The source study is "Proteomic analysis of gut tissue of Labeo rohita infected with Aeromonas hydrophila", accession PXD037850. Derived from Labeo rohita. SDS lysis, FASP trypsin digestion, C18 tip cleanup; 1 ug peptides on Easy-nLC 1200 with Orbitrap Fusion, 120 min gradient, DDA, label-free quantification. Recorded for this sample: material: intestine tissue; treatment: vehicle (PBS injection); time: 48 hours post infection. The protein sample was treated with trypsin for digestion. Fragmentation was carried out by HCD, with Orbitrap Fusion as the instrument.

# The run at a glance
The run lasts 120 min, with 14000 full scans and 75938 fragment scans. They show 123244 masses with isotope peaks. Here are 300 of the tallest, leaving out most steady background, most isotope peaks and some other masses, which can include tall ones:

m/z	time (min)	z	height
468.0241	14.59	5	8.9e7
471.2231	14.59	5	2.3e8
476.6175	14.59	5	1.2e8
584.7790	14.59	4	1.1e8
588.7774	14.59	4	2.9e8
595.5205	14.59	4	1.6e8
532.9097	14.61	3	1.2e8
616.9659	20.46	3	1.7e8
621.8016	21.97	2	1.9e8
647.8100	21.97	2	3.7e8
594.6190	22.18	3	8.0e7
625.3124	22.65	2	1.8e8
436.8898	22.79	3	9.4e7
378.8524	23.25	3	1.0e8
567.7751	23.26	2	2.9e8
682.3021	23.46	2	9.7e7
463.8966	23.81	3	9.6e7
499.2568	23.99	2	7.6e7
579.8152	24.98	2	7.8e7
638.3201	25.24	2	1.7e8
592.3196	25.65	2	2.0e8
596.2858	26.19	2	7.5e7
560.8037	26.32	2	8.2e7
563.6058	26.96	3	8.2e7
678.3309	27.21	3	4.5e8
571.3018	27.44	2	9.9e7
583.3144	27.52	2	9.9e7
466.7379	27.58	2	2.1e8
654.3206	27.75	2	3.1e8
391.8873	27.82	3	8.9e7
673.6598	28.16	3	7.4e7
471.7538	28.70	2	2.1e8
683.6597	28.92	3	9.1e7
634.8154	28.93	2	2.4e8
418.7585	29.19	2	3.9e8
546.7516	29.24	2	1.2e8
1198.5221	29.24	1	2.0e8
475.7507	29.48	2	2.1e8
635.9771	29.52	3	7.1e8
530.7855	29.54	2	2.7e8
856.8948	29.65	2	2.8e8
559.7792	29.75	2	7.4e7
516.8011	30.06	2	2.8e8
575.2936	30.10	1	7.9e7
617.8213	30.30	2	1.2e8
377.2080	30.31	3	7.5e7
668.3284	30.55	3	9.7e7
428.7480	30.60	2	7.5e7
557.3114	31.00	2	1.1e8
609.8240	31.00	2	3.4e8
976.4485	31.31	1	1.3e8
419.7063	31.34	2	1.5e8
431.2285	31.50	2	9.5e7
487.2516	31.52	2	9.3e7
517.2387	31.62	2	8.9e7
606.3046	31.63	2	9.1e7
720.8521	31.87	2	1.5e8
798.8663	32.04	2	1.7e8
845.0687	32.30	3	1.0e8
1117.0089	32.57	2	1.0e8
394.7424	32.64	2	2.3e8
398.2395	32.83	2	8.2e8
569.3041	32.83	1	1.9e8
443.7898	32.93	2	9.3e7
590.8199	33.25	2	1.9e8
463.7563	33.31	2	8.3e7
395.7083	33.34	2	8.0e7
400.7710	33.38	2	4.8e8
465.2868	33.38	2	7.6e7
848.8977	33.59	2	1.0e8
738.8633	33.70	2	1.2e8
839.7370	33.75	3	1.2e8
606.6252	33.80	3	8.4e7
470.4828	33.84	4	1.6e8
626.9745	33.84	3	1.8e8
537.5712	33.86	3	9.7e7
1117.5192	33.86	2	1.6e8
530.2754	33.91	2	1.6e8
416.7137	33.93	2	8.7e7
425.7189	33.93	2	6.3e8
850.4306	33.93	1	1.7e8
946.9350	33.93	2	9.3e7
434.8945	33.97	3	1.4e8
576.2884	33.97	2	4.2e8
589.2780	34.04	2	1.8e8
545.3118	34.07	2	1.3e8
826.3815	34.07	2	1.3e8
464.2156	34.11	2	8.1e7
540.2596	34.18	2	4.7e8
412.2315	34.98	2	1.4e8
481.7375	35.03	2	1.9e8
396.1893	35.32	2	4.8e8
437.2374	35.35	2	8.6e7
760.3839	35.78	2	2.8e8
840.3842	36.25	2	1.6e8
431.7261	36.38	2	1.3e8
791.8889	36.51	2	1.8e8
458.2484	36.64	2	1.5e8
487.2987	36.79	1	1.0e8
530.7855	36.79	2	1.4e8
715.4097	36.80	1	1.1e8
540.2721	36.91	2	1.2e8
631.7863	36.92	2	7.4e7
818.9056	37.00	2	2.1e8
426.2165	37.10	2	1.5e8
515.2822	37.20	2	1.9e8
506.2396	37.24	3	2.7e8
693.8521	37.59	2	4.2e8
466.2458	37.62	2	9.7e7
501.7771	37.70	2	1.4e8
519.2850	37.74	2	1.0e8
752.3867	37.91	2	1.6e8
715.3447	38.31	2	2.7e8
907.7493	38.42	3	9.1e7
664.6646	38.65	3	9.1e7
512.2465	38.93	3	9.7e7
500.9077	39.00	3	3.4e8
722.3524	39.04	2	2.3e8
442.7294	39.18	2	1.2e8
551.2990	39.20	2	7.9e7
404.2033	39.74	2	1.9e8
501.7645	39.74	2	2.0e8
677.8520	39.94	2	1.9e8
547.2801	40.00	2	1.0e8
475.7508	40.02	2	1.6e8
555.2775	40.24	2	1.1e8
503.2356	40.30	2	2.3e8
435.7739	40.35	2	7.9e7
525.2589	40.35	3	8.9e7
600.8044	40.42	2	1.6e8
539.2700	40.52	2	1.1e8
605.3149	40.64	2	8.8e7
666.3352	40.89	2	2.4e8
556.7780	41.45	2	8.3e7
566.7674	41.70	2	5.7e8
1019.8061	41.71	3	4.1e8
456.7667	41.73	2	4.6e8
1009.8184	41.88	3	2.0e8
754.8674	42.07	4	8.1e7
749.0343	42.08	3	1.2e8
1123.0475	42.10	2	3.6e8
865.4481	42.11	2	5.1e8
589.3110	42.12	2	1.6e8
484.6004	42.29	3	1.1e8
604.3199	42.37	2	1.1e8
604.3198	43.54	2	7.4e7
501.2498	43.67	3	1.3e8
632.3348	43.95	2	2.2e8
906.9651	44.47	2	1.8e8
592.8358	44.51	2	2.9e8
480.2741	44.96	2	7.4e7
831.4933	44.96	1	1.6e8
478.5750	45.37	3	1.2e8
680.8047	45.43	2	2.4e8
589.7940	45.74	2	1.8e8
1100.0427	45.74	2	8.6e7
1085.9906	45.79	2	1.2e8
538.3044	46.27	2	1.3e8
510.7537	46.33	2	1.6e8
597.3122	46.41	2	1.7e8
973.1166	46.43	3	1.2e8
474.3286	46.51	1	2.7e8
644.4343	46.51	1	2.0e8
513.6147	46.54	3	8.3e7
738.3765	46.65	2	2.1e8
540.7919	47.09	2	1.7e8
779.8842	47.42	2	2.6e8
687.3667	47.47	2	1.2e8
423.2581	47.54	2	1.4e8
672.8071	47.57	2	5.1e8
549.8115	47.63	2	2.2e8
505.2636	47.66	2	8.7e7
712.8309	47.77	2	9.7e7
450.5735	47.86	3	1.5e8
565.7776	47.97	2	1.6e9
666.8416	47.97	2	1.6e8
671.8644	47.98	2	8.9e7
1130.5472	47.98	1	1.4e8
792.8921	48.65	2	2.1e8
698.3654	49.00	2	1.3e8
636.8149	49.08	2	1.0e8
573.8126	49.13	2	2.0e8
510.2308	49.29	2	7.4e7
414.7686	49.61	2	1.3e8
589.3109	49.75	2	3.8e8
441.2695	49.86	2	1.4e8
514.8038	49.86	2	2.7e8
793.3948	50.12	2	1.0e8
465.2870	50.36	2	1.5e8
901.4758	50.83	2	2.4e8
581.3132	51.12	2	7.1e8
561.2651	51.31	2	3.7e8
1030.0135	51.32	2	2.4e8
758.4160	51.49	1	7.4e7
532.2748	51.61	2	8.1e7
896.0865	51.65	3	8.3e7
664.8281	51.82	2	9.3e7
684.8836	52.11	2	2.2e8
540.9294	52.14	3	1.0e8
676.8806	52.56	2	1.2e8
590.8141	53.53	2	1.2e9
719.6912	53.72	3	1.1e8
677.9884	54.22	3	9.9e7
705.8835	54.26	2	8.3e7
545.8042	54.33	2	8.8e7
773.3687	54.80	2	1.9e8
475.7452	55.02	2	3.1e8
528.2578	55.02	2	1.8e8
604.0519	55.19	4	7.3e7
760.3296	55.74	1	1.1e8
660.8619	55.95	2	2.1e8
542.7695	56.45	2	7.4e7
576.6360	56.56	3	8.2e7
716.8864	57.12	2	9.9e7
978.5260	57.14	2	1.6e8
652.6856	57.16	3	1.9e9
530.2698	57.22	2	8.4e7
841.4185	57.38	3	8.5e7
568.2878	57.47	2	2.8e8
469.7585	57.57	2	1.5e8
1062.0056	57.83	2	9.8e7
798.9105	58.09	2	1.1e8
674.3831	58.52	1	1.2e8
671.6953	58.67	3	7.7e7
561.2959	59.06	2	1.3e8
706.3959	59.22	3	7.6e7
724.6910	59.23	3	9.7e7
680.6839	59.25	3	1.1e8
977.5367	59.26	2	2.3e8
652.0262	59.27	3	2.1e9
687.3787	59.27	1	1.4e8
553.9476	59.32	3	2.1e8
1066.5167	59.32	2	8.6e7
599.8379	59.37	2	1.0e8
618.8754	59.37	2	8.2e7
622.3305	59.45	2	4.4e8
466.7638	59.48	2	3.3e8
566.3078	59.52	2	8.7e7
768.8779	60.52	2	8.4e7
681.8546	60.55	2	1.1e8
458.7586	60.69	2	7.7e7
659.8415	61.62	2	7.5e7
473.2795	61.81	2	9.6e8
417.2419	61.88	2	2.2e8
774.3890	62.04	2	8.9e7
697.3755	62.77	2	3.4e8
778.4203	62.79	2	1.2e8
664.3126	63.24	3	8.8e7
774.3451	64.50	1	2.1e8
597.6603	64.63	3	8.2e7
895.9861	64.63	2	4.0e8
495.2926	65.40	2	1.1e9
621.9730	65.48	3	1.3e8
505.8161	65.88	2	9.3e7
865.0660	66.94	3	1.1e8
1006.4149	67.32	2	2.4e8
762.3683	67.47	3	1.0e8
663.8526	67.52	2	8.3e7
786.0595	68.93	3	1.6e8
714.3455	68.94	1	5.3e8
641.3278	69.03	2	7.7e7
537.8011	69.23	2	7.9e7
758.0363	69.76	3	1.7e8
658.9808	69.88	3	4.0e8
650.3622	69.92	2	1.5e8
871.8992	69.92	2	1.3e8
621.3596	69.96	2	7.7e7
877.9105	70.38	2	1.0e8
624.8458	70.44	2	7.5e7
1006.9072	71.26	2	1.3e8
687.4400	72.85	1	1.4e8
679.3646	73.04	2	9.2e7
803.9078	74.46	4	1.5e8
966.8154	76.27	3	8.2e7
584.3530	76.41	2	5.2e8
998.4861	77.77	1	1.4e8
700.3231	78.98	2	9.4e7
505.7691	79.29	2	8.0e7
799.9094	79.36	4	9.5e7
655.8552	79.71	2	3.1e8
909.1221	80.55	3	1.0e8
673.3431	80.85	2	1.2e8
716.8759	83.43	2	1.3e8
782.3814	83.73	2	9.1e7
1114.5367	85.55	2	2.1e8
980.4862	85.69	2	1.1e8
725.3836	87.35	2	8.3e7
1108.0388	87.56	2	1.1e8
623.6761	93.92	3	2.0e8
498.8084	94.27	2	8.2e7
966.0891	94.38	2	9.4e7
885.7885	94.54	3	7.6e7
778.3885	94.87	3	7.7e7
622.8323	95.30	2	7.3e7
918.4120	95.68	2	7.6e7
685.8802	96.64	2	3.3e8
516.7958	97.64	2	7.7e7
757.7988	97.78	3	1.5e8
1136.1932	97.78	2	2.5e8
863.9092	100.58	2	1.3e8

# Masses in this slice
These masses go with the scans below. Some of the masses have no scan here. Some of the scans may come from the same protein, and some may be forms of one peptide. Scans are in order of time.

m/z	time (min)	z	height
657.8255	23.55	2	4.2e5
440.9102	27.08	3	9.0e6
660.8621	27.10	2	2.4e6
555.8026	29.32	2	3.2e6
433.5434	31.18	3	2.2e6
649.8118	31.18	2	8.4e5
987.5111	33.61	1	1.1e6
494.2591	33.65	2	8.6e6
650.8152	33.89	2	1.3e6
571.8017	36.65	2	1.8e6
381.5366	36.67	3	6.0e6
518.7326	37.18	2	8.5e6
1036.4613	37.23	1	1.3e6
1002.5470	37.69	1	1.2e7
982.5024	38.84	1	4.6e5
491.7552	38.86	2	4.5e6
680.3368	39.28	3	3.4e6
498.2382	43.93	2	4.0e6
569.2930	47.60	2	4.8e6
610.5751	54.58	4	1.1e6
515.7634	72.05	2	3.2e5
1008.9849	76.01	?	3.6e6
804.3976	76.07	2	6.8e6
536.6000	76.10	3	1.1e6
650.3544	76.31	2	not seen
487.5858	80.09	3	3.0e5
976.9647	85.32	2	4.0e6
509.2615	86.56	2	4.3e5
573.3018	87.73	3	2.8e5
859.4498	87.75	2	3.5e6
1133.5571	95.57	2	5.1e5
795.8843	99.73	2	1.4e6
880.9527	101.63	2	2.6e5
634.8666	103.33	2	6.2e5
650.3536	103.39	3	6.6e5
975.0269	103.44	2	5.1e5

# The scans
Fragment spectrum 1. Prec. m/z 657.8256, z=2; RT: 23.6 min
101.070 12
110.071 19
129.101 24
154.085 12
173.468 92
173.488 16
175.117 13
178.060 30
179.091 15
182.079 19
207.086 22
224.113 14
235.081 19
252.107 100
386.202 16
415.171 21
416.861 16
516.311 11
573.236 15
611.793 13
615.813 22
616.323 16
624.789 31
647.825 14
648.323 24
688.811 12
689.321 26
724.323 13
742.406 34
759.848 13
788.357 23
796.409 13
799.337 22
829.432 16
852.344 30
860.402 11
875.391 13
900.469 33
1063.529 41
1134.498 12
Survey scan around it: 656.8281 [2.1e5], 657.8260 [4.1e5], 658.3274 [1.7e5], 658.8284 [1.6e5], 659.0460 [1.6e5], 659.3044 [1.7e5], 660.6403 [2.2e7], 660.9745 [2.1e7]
Top hit: GH(cam)YASPEIQQK - 0.50; else (cam)-GHYASPEIQQK - 0.25
Fragment matches (best match): imm. Q = 101.070, imm. H = 110.071, y1-H2O = 129.101, a2 = 224.113, b2 = 252.107, y3-NH3 = 386.202, b3 = 415.171, y4 = 516.311, b5 = 573.236, y6 = 742.406, b7 = 799.337, y7 = 829.432, y8 = 900.469, y9 = 1063.529

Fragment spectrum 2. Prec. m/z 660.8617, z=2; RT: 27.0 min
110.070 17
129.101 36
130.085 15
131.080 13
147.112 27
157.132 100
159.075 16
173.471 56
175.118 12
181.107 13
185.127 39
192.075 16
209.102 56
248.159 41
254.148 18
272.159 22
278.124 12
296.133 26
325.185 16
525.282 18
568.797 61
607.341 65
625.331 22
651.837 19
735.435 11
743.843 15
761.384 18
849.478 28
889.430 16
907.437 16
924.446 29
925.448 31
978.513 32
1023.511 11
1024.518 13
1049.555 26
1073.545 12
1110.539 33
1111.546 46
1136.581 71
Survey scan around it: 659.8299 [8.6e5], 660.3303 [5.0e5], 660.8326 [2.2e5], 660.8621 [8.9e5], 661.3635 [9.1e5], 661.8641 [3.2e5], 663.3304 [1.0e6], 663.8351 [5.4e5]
Top hit: ALSAENKPYVTK - 0.99
Fragment matches: y1-H2O = 129.101, y1-NH3 = 130.085, int SA-CO = 131.080, y1 = 147.112, a2 = 157.132, int SA = 159.075, b2 = 185.127, y2 = 248.159, b3-H2O = 254.148, b3 = 272.159, b4-H2O = 325.185, y9 2+ = 525.282, y10 2+ = 568.797, y5 = 607.341, y6 = 735.435, y7 = 849.478, y8 = 978.513, y9 = 1049.555, b10 = 1073.545, y10 = 1136.581
Further peaks fit a co-eluting peptide: AHSVYGGGLGGSTR (2+), giving y1 = 175.118, b2 = 209.102, b3 = 296.133, y9 = 761.384, y10 = 924.446, y11 = 1023.511, y12 = 1110.539

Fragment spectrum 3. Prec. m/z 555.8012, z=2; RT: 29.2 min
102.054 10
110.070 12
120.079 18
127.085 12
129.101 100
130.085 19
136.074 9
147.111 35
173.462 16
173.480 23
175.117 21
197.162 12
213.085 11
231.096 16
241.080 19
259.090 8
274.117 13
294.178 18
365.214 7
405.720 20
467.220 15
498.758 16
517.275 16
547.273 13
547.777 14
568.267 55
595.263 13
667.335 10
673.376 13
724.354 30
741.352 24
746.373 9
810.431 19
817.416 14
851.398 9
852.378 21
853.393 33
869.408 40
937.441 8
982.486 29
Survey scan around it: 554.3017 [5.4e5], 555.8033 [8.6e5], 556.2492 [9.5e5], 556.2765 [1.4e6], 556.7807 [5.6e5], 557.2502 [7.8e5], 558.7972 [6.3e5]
Top hit: KIQSSAMAFK - 0.99
Fragment matches: imm. F = 120.079, y1-H2O = 129.101, y1-NH3 = 130.085, y1 = 147.111, int AMA = 274.117, y2 = 294.178, y3 = 365.214, y7 = 741.352, b7 = 746.373, b8 = 817.416, y8-H2O = 851.398, y8-NH3 = 852.378, y8 = 869.408, y9 = 982.486
Further peaks fit a co-eluting peptide: DWHRPC(cam)LK (2+), giving y4 = 517.275, b4 = 595.263, y5 = 673.376, y6 = 810.431

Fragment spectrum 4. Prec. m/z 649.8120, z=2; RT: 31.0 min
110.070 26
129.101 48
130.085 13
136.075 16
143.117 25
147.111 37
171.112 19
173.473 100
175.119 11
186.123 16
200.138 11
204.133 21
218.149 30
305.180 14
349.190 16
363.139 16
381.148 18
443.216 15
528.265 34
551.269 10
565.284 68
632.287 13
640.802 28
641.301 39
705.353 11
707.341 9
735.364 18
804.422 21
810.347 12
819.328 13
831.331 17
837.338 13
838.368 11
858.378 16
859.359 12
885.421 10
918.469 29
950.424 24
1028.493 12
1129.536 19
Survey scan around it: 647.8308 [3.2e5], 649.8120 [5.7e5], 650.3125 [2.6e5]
Top hit: ENHNVENIMAK - 0.99
Fragment matches: imm. H = 110.070, y1-H2O = 129.101, y1-NH3 = 130.085, y1 = 147.111, y2-H2O = 200.138, y2 = 218.149, y3 = 349.190, b3-H2O = 363.139, b3 = 381.148, y9 2+ = 528.265, prec-H2O 2+ = 640.802, prec-NH3 2+ = 641.301, y6 = 705.353, y7 = 804.422, b7-H2O = 819.328, b7 = 837.338, y8 = 918.469, b8 = 950.424

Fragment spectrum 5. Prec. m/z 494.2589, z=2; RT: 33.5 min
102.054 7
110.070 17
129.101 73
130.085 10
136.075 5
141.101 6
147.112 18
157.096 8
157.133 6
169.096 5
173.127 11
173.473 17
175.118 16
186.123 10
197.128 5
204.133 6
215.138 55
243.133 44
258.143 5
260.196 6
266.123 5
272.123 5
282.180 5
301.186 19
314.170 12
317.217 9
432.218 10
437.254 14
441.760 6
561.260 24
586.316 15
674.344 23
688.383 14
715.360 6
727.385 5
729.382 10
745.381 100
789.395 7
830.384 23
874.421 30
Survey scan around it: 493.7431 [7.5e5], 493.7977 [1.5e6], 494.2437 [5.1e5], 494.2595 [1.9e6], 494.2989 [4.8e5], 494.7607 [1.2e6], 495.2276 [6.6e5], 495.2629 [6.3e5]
Top hit: LEALEQER - 0.99
Fragment matches: imm. E = 102.054, y1 = 175.118, a2 = 215.138, b2 = 243.133, b3 = 314.170, y3 = 432.218, y4 = 561.260, y5 = 674.344, y6 = 745.381, y7 = 874.421

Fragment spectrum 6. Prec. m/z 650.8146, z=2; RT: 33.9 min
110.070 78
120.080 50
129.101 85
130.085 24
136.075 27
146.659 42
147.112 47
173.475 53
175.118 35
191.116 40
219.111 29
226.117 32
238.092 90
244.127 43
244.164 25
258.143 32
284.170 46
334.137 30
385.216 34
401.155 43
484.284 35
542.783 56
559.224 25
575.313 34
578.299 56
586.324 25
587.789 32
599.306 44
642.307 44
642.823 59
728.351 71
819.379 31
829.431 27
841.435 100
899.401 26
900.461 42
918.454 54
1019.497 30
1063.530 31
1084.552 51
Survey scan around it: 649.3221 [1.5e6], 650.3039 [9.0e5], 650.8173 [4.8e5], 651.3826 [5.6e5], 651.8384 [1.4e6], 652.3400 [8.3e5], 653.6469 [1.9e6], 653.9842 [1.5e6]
Top hit: (carb)-GHYASPEIQQK - 0.80
Fragment matches: imm. H = 110.070, y1-H2O = 129.101, y1-NH3 = 130.085, imm. Y = 136.075, y1 = 147.112, b2 = 238.092, y2-NH3 = 258.143, y3-H2O = 385.216, b3 = 401.155, b5 = 559.224, prec-NH3 2+ = 642.307, y7 = 829.431, y8 = 900.461, y9 = 1063.530

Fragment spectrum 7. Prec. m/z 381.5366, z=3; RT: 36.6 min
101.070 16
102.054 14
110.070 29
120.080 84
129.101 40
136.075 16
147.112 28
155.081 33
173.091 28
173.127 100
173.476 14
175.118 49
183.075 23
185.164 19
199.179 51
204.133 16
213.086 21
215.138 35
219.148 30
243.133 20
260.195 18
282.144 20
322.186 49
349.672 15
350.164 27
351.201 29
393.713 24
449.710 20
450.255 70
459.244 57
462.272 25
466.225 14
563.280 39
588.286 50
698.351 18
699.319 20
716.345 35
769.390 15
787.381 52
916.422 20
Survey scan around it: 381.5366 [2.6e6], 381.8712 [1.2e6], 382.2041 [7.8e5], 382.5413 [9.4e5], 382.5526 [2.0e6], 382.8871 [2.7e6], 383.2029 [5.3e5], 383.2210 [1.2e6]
Top hit: LLEAQEHFR - 0.99
Fragment matches: imm. Q = 101.070, imm. E = 102.054, imm. H = 110.070, imm. F = 120.080, y1 = 175.118, a2 = 199.179, int LE-CO = 215.138, int LE = 243.133, y2 = 322.186, y5-H2O 2+ = 349.672, y5-NH3 2+ = 350.164, y7-H2O 2+ = 449.710, y3 = 459.244, y4 = 588.286, y5-NH3 = 699.319, y5 = 716.345, y6 = 787.381, y7 = 916.422

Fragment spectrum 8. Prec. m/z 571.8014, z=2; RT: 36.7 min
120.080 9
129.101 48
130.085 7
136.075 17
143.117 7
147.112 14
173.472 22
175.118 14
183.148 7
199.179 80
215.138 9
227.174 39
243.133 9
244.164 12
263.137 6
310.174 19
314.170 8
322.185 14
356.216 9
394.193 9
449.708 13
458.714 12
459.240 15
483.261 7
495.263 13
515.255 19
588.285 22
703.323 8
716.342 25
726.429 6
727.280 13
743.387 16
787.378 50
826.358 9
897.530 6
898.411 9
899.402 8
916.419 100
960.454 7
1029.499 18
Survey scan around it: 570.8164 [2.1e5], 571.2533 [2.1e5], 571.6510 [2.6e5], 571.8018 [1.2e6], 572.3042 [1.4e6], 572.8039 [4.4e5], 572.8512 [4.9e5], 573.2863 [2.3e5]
Same neutral mass as scan 7, in a different charge state and at about the same time. The peaks in common include that scan's y1, y2, y3, y4, y5, y6 and y7.
Top hit: LLEAQEHFR - 0.99
Fragment matches: imm. F = 120.080, y1 = 175.118, a2 = 199.179, int LE-CO = 215.138, b2 = 227.174, int LE = 243.133, int LEA = 314.170, y2 = 322.185, b3 = 356.216, y6 2+ = 394.193, y7-H2O 2+ = 449.708, y7 2+ = 458.714, y3 = 459.240, y8 2+ = 515.255, y4 = 588.285, y5 = 716.342, y6 = 787.378, y7-H2O = 898.411, y7 = 916.419, y8 = 1029.499

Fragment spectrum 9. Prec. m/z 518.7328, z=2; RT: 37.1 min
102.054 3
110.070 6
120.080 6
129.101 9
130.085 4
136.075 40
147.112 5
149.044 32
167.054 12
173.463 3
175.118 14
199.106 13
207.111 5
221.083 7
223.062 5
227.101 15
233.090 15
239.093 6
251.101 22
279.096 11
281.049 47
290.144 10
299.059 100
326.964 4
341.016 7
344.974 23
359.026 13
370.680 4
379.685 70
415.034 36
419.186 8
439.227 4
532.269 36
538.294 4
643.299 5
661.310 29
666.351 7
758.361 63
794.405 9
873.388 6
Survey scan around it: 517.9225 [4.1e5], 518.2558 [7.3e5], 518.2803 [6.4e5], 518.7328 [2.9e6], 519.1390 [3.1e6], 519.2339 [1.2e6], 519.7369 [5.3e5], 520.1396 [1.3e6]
Top hit: YDPELEDR - 0.99
Fragment matches: imm. E = 102.054, imm. Y = 136.075, y1 = 175.118, int PE-CO = 199.106, int PE = 227.101, a2 = 251.101, b2 = 279.096, y2 = 290.144, y6-H2O 2+ = 370.680, y6 2+ = 379.685, y3 = 419.186, y4 = 532.269, y5-H2O = 643.299, y5 = 661.310, y6 = 758.361, y7 = 873.388

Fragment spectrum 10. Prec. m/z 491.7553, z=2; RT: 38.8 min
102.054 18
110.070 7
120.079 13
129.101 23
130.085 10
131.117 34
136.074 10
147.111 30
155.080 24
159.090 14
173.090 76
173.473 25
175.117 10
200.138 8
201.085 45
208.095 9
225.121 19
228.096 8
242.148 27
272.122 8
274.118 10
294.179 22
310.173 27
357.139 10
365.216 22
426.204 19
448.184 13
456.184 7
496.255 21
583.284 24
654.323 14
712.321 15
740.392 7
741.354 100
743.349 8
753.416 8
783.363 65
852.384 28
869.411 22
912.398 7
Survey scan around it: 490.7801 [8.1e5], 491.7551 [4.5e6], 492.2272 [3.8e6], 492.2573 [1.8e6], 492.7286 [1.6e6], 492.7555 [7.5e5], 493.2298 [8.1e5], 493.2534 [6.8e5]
Against scan 3, the neutral mass is about 128.09 Da lighter. Shared peaks include scan 3's y1, y2, y3, y7 and y8.
Top hit: IQSSAMAFK - 0.99
Fragment matches: imm. F = 120.079, y1-H2O = 129.101, y1-NH3 = 130.085, y1 = 147.111, b2-NH3 = 225.121, b2 = 242.148, int AMA = 274.118, y2 = 294.179, y3 = 365.216, y8-H2O 2+ = 426.204, y4 = 496.255, y6 = 654.323, y7 = 741.354, y8-NH3 = 852.384, y8 = 869.411
Further peaks fit a co-eluting peptide: AEAESWYK (2+), giving b2 = 201.085, b3 = 272.122, y2 = 310.173, y4 = 583.284, y5 = 712.321, y6 = 783.363, y7 = 912.398

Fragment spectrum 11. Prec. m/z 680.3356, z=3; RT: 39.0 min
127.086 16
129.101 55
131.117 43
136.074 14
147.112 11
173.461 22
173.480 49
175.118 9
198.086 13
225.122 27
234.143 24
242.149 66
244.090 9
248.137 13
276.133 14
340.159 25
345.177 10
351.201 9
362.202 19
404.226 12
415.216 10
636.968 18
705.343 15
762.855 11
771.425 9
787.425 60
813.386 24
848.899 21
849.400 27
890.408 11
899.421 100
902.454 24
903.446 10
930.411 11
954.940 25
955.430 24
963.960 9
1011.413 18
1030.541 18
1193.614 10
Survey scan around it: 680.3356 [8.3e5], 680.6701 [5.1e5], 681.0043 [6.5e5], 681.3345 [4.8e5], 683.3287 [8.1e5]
Top hit: LQTATDESYKDPTNIQSK - 0.99
Fragment matches: y1-H2O = 129.101, imm. Y = 136.074, y1 = 147.112, b2-NH3 = 225.122, y2 = 234.143, b2 = 242.149, y3-NH3 = 345.177, y3 = 362.202, y12 2+ = 705.343, y13 2+ = 762.855, y7 = 787.425, y14 2+ = 813.386, y15 2+ = 848.899, y15 2+ M+1 = 849.400, y16-H2O 2+ = 890.408, y16 2+ = 899.421, y8 = 902.454, y17-NH3 2+ = 954.940, y9 = 1030.541, y10 = 1193.614

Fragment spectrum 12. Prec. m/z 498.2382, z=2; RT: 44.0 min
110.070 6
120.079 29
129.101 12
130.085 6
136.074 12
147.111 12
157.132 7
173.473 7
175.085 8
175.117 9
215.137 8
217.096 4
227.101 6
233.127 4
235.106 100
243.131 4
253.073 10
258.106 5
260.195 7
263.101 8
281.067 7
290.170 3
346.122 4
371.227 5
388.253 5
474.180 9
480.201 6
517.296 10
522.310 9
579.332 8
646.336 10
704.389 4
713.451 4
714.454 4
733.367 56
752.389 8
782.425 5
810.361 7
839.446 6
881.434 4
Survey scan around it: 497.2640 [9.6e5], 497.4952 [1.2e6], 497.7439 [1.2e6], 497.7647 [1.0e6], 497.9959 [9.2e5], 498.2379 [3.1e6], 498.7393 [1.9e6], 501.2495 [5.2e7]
Top hit: DFSEEQLK - 0.99
Fragment matches: imm. F = 120.079, y1-H2O = 129.101, y1-NH3 = 130.085, y1 = 147.111, a2 = 235.106, int EQ = 258.106, y2 = 260.195, b2 = 263.101, int SEE = 346.122, y3-NH3 = 371.227, y3 = 388.253, int SEEQ = 474.180, y4 = 517.296, y5 = 646.336, y6 = 733.367

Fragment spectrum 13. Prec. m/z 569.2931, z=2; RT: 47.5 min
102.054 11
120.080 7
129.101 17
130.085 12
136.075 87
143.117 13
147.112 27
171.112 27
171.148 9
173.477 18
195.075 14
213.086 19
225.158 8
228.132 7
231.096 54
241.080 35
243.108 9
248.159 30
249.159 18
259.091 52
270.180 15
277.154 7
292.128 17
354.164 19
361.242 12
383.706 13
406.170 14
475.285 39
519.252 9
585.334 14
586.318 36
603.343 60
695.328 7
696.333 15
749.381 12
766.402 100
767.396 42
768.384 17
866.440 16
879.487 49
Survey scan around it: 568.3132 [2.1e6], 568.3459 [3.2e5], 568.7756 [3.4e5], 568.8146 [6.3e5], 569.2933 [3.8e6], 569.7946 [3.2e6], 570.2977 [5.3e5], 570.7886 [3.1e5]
Top hit: EELYQNLTK - 0.99
Fragment matches: a1 = 102.054, y1-H2O = 129.101, y1-NH3 = 130.085, imm. Y = 136.075, y1 = 147.112, int NL = 228.132, a2 = 231.096, b2-H2O = 241.080, int QN = 243.108, y2 = 248.159, int LY-CO = 249.159, b2 = 259.091, int LY = 277.154, int YQ = 292.128, b3-H2O = 354.164, y3 = 361.242, y6 2+ = 383.706, int YQN = 406.170, y4 = 475.285, int LYQN = 519.252, y5-H2O = 585.334, y5-NH3 = 586.318, y5 = 603.343, y6-NH3 = 749.381, y6 = 766.402, y7 = 879.487

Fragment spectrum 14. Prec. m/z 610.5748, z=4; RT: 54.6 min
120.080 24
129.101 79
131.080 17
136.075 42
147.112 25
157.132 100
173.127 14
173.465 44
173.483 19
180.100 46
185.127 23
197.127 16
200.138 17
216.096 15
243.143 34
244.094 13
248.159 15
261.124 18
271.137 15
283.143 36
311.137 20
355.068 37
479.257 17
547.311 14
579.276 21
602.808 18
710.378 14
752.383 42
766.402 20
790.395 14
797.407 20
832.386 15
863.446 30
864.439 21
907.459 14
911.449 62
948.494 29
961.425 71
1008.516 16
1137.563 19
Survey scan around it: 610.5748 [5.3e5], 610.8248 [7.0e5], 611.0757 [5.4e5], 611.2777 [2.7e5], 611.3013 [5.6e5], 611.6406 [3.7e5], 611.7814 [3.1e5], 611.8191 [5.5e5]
Relative to scan 2, the neutral mass is about 1118.56 Da heavier. Recurring here: that scan's b2, y1 and y2.
Top hit: ALSAENKPYVTKEELYQNLTK - 0.90
Fragment matches: y1-H2O = 129.101, imm. Y = 136.075, y1 = 147.112, a2 = 157.132, b2 = 185.127, y2 = 248.159, y19 3+ = 752.383, y6 = 766.402, y14 2+ = 863.446, y8 = 1008.516, y9 = 1137.563
Further peaks fit a co-eluting peptide: YFNSYTITGR (2+), giving b2 = 311.137, y5 = 547.311, y6 = 710.378, y7 = 797.407, y8 = 911.449

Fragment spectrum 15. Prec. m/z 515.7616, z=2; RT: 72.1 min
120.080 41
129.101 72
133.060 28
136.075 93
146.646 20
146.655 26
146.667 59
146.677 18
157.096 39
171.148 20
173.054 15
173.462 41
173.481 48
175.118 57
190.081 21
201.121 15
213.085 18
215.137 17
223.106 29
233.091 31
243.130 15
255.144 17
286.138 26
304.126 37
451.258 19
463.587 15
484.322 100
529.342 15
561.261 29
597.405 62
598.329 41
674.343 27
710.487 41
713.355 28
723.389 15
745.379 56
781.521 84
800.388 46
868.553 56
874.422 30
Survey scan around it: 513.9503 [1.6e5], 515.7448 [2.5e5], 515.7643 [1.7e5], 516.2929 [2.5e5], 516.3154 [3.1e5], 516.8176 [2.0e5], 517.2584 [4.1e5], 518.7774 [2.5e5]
Relative to scan 5, the neutral mass is about 43.01 Da heavier. Shared peaks include scan 5's y1, y4, y5, y6 and y7. Moved by the same mass: scan 5's b2 to 286.138.
Top hit: (carb)-LEALEQER - 0.85
Fragment matches: a1 = 129.101, b1 = 157.096, y1 = 175.118, b2 = 286.138, y4 = 561.261, y5 = 674.343, y6 = 745.379, y7 = 874.422

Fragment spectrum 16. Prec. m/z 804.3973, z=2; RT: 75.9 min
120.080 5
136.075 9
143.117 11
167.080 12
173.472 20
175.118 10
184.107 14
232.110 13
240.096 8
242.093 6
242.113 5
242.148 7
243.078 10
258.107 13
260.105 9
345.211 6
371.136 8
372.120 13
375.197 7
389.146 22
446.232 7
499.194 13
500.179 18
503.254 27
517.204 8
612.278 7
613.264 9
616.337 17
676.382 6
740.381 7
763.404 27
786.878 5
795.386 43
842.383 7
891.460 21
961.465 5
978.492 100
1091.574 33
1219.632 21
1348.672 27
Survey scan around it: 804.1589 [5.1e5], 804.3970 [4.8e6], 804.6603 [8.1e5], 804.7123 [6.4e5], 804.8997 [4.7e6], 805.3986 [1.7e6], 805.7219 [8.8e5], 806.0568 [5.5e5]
Top hit: QMEQISQFLGAAER - 0.99
Fragment matches: imm. F = 120.080, y1 = 175.118, a2 = 232.110, int EQ-H2O = 240.096, b2-H2O = 242.093, int QI = 242.148, b2-NH3 = 243.078, int EQ = 258.107, b2 = 260.105, b3-H2O = 371.136, b3-NH3 = 372.120, y3 = 375.197, b3 = 389.146, y4 = 446.232, b4-H2O = 499.194, b4-NH3 = 500.179, y5 = 503.254, b4 = 517.204, b5-H2O = 612.278, b5-NH3 = 613.264, y6 = 616.337, y7 = 763.404, prec-H2O 2+ = 795.386, y8 = 891.460, y9-NH3 = 961.465, y9 = 978.492, y10 = 1091.574, y11 = 1219.632, y12 = 1348.672

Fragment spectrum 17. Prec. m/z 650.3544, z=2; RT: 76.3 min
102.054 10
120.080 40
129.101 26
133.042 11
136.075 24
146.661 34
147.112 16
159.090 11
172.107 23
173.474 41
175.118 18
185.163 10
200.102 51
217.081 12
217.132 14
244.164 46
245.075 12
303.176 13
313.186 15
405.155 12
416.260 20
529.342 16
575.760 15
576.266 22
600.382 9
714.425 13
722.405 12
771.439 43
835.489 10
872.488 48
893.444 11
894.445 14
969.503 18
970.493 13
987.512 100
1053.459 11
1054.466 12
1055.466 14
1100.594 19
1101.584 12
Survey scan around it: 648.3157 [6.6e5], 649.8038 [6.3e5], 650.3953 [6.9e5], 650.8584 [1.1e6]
Top hit: (carb)-GVIDTGNALIQR - 0.85
Fragment matches: a2 = 172.107, y1 = 175.118, b2 = 200.102, int DT = 217.081, y2 = 303.176, b3 = 313.186, y3 = 416.260, y4 = 529.342, y5 = 600.382, y6 = 714.425, y7 = 771.439, y8 = 872.488, y9-H2O = 969.503, y9-NH3 = 970.493, y9 = 987.512, y10 = 1100.594

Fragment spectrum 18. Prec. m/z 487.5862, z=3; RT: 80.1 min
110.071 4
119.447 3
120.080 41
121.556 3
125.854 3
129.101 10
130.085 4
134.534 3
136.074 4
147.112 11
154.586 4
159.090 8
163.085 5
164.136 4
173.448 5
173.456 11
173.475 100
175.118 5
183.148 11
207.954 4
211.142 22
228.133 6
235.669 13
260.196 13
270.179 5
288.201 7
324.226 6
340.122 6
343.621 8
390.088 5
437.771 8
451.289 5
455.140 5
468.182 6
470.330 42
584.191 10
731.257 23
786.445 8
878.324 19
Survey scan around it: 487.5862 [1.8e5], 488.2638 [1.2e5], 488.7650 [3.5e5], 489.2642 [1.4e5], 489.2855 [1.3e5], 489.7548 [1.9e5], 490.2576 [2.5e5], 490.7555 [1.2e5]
Top hit: SDHDEFFIPLIK - 0.99
Fragment matches: imm. H = 110.071, imm. F = 120.080, y1-H2O = 129.101, y1-NH3 = 130.085, y1 = 147.112, int IP-CO = 183.148, int IP = 211.142, y4 2+ = 235.669, y2 = 260.196, int IPL = 324.226, b3 = 340.122, y4 = 470.330, b5 = 584.191, b6 = 731.257, b7 = 878.324

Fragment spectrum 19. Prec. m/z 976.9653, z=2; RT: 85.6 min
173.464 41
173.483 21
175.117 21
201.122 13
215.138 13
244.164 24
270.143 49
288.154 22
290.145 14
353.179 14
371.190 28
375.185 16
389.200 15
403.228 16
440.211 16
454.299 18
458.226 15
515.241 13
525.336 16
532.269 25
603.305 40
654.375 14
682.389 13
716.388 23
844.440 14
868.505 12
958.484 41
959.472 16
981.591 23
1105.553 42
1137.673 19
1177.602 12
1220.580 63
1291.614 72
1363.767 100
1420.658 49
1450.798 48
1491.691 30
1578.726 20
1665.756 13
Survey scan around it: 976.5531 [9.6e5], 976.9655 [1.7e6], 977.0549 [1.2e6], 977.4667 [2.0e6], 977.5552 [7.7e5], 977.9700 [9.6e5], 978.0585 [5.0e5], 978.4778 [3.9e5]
Top hit: SSLSSAEADFNQLAELDR - 0.99
Fragment matches: y1 = 175.117, int SL = 201.122, b3-H2O = 270.143, b3 = 288.154, y2 = 290.145, b4 = 375.185, y3 = 403.228, b6-H2O = 515.241, y4 = 532.269, y5 = 603.305, y6 = 716.388, y7 = 844.440, y8 = 958.484, y9 = 1105.553, y10 = 1220.580, y11 = 1291.614, y12 = 1420.658, y13 = 1491.691, y14 = 1578.726, y15 = 1665.756

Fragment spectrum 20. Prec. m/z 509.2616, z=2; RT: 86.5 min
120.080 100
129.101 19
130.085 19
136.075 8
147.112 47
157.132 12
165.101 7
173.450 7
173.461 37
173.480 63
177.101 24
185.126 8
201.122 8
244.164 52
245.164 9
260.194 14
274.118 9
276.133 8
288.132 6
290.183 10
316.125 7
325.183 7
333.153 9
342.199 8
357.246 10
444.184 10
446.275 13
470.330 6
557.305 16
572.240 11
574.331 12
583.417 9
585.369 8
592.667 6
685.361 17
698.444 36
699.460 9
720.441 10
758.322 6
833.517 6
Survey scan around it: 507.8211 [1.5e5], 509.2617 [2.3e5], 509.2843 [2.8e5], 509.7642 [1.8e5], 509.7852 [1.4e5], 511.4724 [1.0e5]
Top hit: (pyro)-QGFQQWLK - 0.99
Fragment matches: imm. F = 120.080, y1-H2O = 129.101, y1-NH3 = 130.085, y1 = 147.112, y2 = 260.194, int FQ = 276.133, a3 = 288.132, b3 = 316.125, int GFQ = 333.153, b4 = 444.184, y3 = 446.275, y4-NH3 = 557.305, b5 = 572.240, y4 = 574.331, y5-NH3 = 685.361, b6 = 758.322

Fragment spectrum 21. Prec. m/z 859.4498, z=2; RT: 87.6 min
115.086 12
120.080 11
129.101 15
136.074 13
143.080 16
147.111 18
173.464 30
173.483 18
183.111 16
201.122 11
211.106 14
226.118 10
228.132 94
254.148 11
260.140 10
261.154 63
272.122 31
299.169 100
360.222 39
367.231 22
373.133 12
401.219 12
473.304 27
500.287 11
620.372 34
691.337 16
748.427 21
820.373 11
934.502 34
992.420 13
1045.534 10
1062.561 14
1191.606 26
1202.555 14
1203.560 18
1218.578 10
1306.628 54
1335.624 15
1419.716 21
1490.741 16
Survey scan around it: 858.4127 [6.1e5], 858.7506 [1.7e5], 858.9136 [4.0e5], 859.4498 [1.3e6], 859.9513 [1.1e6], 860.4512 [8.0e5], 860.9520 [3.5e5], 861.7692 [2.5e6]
Top hit: LNALDEQWQFLVNK - 0.99
Fragment matches: imm. F = 120.080, y1-H2O = 129.101, y1 = 147.111, b2-NH3 = 211.106, b2 = 228.132, y2 = 261.154, b3 = 299.169, y3 = 360.222, int DEQ = 373.133, y4 = 473.304, y5 = 620.372, y6 = 748.427, y7 = 934.502, y8-NH3 = 1045.534, y8 = 1062.561, y9 = 1191.606, y10 = 1306.628, y11 = 1419.716, y12 = 1490.741

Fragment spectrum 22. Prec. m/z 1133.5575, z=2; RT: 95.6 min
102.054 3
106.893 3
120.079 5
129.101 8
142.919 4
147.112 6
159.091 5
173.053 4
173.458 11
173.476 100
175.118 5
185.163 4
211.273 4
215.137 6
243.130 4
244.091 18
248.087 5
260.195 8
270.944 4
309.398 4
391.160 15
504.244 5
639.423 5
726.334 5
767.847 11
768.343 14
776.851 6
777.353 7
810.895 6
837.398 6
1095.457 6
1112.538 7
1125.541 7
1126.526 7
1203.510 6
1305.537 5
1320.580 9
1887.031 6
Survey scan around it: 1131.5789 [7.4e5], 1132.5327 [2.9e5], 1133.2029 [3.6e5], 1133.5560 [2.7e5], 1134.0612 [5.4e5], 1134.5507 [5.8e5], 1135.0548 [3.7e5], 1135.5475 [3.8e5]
Top hit: (carb)-EAFLASDDKGDSLDSVEALIK - 0.40
Fragment matches: imm. E = 102.054, imm. F = 120.079, y1-H2O = 129.101, y1 = 147.112, b1 = 173.053, b2 = 244.091, y2 = 260.195, b3 = 391.160, b4 = 504.244, y16-H2O 2+ = 837.398

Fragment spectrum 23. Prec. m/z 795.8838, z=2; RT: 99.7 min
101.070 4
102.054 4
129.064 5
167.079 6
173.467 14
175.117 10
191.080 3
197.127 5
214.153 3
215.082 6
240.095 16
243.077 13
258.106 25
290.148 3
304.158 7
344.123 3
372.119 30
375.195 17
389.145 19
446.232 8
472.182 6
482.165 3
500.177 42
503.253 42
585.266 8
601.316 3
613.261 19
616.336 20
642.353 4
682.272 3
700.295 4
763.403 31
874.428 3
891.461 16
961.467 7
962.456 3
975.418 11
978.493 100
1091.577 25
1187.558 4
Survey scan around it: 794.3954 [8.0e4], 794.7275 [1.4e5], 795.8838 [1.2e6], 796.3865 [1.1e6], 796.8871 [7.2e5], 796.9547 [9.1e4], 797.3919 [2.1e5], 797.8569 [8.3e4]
Against scan 16, the neutral mass is about 17.03 Da lighter. Recurring here: that scan's y3, y4, y5, y6, y7, y8, y9 and y10. Moved by the same mass: that scan's b2 to 243.077, b3 to 372.119, b4 to 500.177.
Top hit: (pyro)-QMEQISQFLGAAER - 0.99
Fragment matches: imm. Q = 101.070, imm. E = 102.054, int GA = 129.064, y1 = 175.117, a2 = 215.082, int EQ-H2O = 240.095, b2 = 243.077, int EQ = 258.106, y2 = 304.158, a3 = 344.123, b3 = 372.119, y3 = 375.195, int MEQ = 389.145, y4 = 446.232, a4 = 472.182, b4-H2O = 482.165, b4 = 500.177, y5 = 503.253, a5 = 585.266, y11-H2O 2+ = 601.316, b5 = 613.261, y6 = 616.336, b6 = 700.295, y7 = 763.403, y8-NH3 = 874.428, y8 = 891.461, y9-NH3 = 961.467, b8 = 975.418, y9 = 978.493, y10 = 1091.577

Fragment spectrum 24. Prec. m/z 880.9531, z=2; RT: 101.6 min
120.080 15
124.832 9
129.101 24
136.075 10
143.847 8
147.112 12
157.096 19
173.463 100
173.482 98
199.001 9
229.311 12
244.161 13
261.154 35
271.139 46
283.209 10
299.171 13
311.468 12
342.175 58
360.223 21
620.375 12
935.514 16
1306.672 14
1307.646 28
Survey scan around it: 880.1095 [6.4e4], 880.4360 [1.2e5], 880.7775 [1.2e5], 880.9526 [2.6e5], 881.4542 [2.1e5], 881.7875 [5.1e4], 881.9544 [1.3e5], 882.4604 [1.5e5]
Against scan 21, this peptide measures about 43.01 Da heavier. Recurring here: that scan's y1, y2, y3 and y5. Shifted by that mass: that scan's b2 to 271.139, b3 to 342.175.
Top hit: (carb)-LNALDEQWQFLVNK - 0.90
Fragment matches: imm. F = 120.080, a1 = 129.101, y1 = 147.112, b1 = 157.096, y2 = 261.154, b2 = 271.139, int NAL = 299.171, b3 = 342.175, y3 = 360.223, y5 = 620.375

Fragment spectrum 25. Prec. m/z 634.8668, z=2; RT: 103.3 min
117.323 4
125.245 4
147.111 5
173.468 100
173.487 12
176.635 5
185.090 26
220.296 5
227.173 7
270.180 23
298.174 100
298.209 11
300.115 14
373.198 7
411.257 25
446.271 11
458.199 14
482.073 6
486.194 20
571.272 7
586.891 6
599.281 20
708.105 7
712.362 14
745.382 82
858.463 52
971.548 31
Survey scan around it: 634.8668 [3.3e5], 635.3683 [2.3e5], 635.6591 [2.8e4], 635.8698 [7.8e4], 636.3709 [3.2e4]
Top hit: (ac)-AALILPSDWIK - 0.99
Fragment matches: y1 = 147.111, b2 = 185.090, int LI = 227.173, a3 = 270.180, b3 = 298.174, int ALI = 298.209, int PSD = 300.115, y6 2+ = 373.198, b4 = 411.257, y3 = 446.271, int PSDW = 486.194, int PSDWI = 599.281, y6 = 745.382, y7 = 858.463, y8 = 971.548

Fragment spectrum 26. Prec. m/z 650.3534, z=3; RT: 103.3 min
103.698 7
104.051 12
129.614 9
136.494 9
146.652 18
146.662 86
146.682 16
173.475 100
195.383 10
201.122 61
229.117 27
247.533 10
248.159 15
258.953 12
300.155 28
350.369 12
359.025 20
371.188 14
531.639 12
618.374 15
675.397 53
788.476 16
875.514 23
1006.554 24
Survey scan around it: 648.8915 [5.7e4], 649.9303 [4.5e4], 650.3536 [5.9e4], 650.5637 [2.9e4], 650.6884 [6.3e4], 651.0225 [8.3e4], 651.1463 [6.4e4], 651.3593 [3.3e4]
Top hit: DLAAVQMTLMSLGSLAVTK - 0.99
Fragment matches: imm. M = 104.051, a2 = 201.122, b2 = 229.117, y2 = 248.159, b3 = 300.155, b4 = 371.188, y6 = 618.374, y7 = 675.397, y8 = 788.476, y9 = 875.514, y10 = 1006.554

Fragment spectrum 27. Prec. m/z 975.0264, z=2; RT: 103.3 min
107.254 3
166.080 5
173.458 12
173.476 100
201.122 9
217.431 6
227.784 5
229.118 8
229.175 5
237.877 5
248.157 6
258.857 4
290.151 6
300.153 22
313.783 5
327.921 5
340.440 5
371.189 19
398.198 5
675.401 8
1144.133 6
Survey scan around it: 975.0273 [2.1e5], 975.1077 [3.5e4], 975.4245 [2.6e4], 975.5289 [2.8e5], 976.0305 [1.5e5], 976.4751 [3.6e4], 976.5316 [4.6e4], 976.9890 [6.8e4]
Same neutral mass as scan 26, at another charge and at about the same time. Recurring here: that scan's b2, b3, b4, y2 and y7.
Top hit: DLAAVQMTLMSLGSLAVTK - 0.90
Fragment matches: a2 = 201.122, b2 = 229.118, y2 = 248.157, b3 = 300.153, b4 = 371.189, y7 = 675.401

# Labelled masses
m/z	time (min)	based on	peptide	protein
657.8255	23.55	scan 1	GH(cam)YASPEIQQK (only a guess)	Spectrin alpha chain, non-erythrocytic 1 (A0A498LWN5), if the peptide is right
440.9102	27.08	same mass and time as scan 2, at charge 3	ALSAENKPYVTK	Spectrin alpha chain, non-erythrocytic 1 (A0A498LWN5)
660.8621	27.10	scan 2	ALSAENKPYVTK	Spectrin alpha chain, non-erythrocytic 1 (A0A498LWN5)
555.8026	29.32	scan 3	KIQSSAMAFK	Transgelin (A0A498LHR2)
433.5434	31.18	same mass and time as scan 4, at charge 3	ENHNVENIMAK	Spectrin alpha chain, non-erythrocytic 1 (A0A498LWN5)
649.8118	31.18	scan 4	ENHNVENIMAK	Spectrin alpha chain, non-erythrocytic 1 (A0A498LWN5)
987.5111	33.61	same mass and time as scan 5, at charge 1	LEALEQER	Spectrin alpha chain, non-erythrocytic 1 (A0A498LWN5)
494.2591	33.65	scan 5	LEALEQER	Spectrin alpha chain, non-erythrocytic 1 (A0A498LWN5)
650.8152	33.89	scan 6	(carb)-GHYASPEIQQK (uncertain)	Spectrin alpha chain, non-erythrocytic 1 (A0A498LWN5), if the peptide is right
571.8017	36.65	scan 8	LLEAQEHFR	Spectrin alpha chain, non-erythrocytic 1 (A0A498LWN5)
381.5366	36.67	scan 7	LLEAQEHFR	Spectrin alpha chain, non-erythrocytic 1 (A0A498LWN5)
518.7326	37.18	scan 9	YDPELEDR	Transgelin (A0A498LHR2)
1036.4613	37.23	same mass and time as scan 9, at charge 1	YDPELEDR	Transgelin (A0A498LHR2)
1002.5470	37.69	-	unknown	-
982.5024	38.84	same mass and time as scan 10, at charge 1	IQSSAMAFK	Transgelin (A0A498LHR2)
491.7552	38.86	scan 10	IQSSAMAFK	Transgelin (A0A498LHR2)
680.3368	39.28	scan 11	LQTATDESYKDPTNIQSK	Spectrin alpha chain, non-erythrocytic 1 (A0A498LWN5)
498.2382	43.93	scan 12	DFSEEQLK	Transgelin (A0A498LHR2)
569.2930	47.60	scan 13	EELYQNLTK	Spectrin alpha chain, non-erythrocytic 1 (A0A498LWN5)
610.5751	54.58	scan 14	ALSAENKPYVTKEELYQNLTK	Spectrin alpha chain, non-erythrocytic 1 (A0A498LWN5)
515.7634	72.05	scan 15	(carb)-LEALEQER	Spectrin alpha chain, non-erythrocytic 1 (A0A498LWN5)
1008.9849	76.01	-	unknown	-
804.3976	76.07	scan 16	QMEQISQFLGAAER	Transgelin (A0A498LHR2)
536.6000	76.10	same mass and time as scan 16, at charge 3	QMEQISQFLGAAER	Transgelin (A0A498LHR2)
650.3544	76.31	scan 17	(carb)-GVIDTGNALIQR	Spectrin alpha chain, non-erythrocytic 1 (A0A498LWN5)
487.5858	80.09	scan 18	SDHDEFFIPLIK	THO complex subunit 2 isoform X2 (A0A498N4Z9)
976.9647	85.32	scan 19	SSLSSAEADFNQLAELDR	Spectrin alpha chain, non-erythrocytic 1 (A0A498LWN5)
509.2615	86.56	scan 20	(pyro)-QGFQQWLK	Transgelin (A0A498LHR2)
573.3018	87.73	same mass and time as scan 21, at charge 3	LNALDEQWQFLVNK	Spectrin alpha chain, non-erythrocytic 1 (A0A498LWN5)
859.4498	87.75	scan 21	LNALDEQWQFLVNK	Spectrin alpha chain, non-erythrocytic 1 (A0A498LWN5)
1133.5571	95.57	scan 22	(carb)-EAFLASDDKGDSLDSVEALIK (only a guess)	Spectrin alpha chain, non-erythrocytic 1 (A0A498LWN5), if the peptide is right
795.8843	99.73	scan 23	(pyro)-QMEQISQFLGAAER	Transgelin (A0A498LHR2)
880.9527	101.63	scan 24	(carb)-LNALDEQWQFLVNK	Spectrin alpha chain, non-erythrocytic 1 (A0A498LWN5)
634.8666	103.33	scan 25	(ac)-AALILPSDWIK	THO complex subunit 2 isoform X2 (A0A498N4Z9)
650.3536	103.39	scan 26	DLAAVQMTLMSLGSLAVTK	Transgelin (A0A498LHR2)
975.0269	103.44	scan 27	DLAAVQMTLMSLGSLAVTK	Transgelin (A0A498LHR2)

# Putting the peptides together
- Scans 2, 4, 5, 7, 8, 11, 13, 14, 15, 17, 19, 21 and 24: 10 peptides of Spectrin alpha chain, non-erythrocytic 1 (ROHU_029382, A0A498LWN5). These scans cover residues 1384-1391, 1535-1552, 1572-1583, 1597-1610, 1904-1914, 2043-2051, 2102-2119 and 2373-2393 of its 2430 residues. Scans 1, 6 and 22 may belong here too.
- Scans 3, 9, 10, 12, 16, 20, 23, 26 and 27: 7 peptides of Transgelin (ROHU_005320, A0A498LHR2). These scans cover residues 22-29, 50-57, 78-101, 120-138 and 160-167 of its 201 residues.
- Scans 18 and 25: 2 peptides of THO complex subunit 2 isoform X2 (ROHU_036650, A0A498N4Z9). These scans cover residues 2-12 and 219-230 of its 567 residues.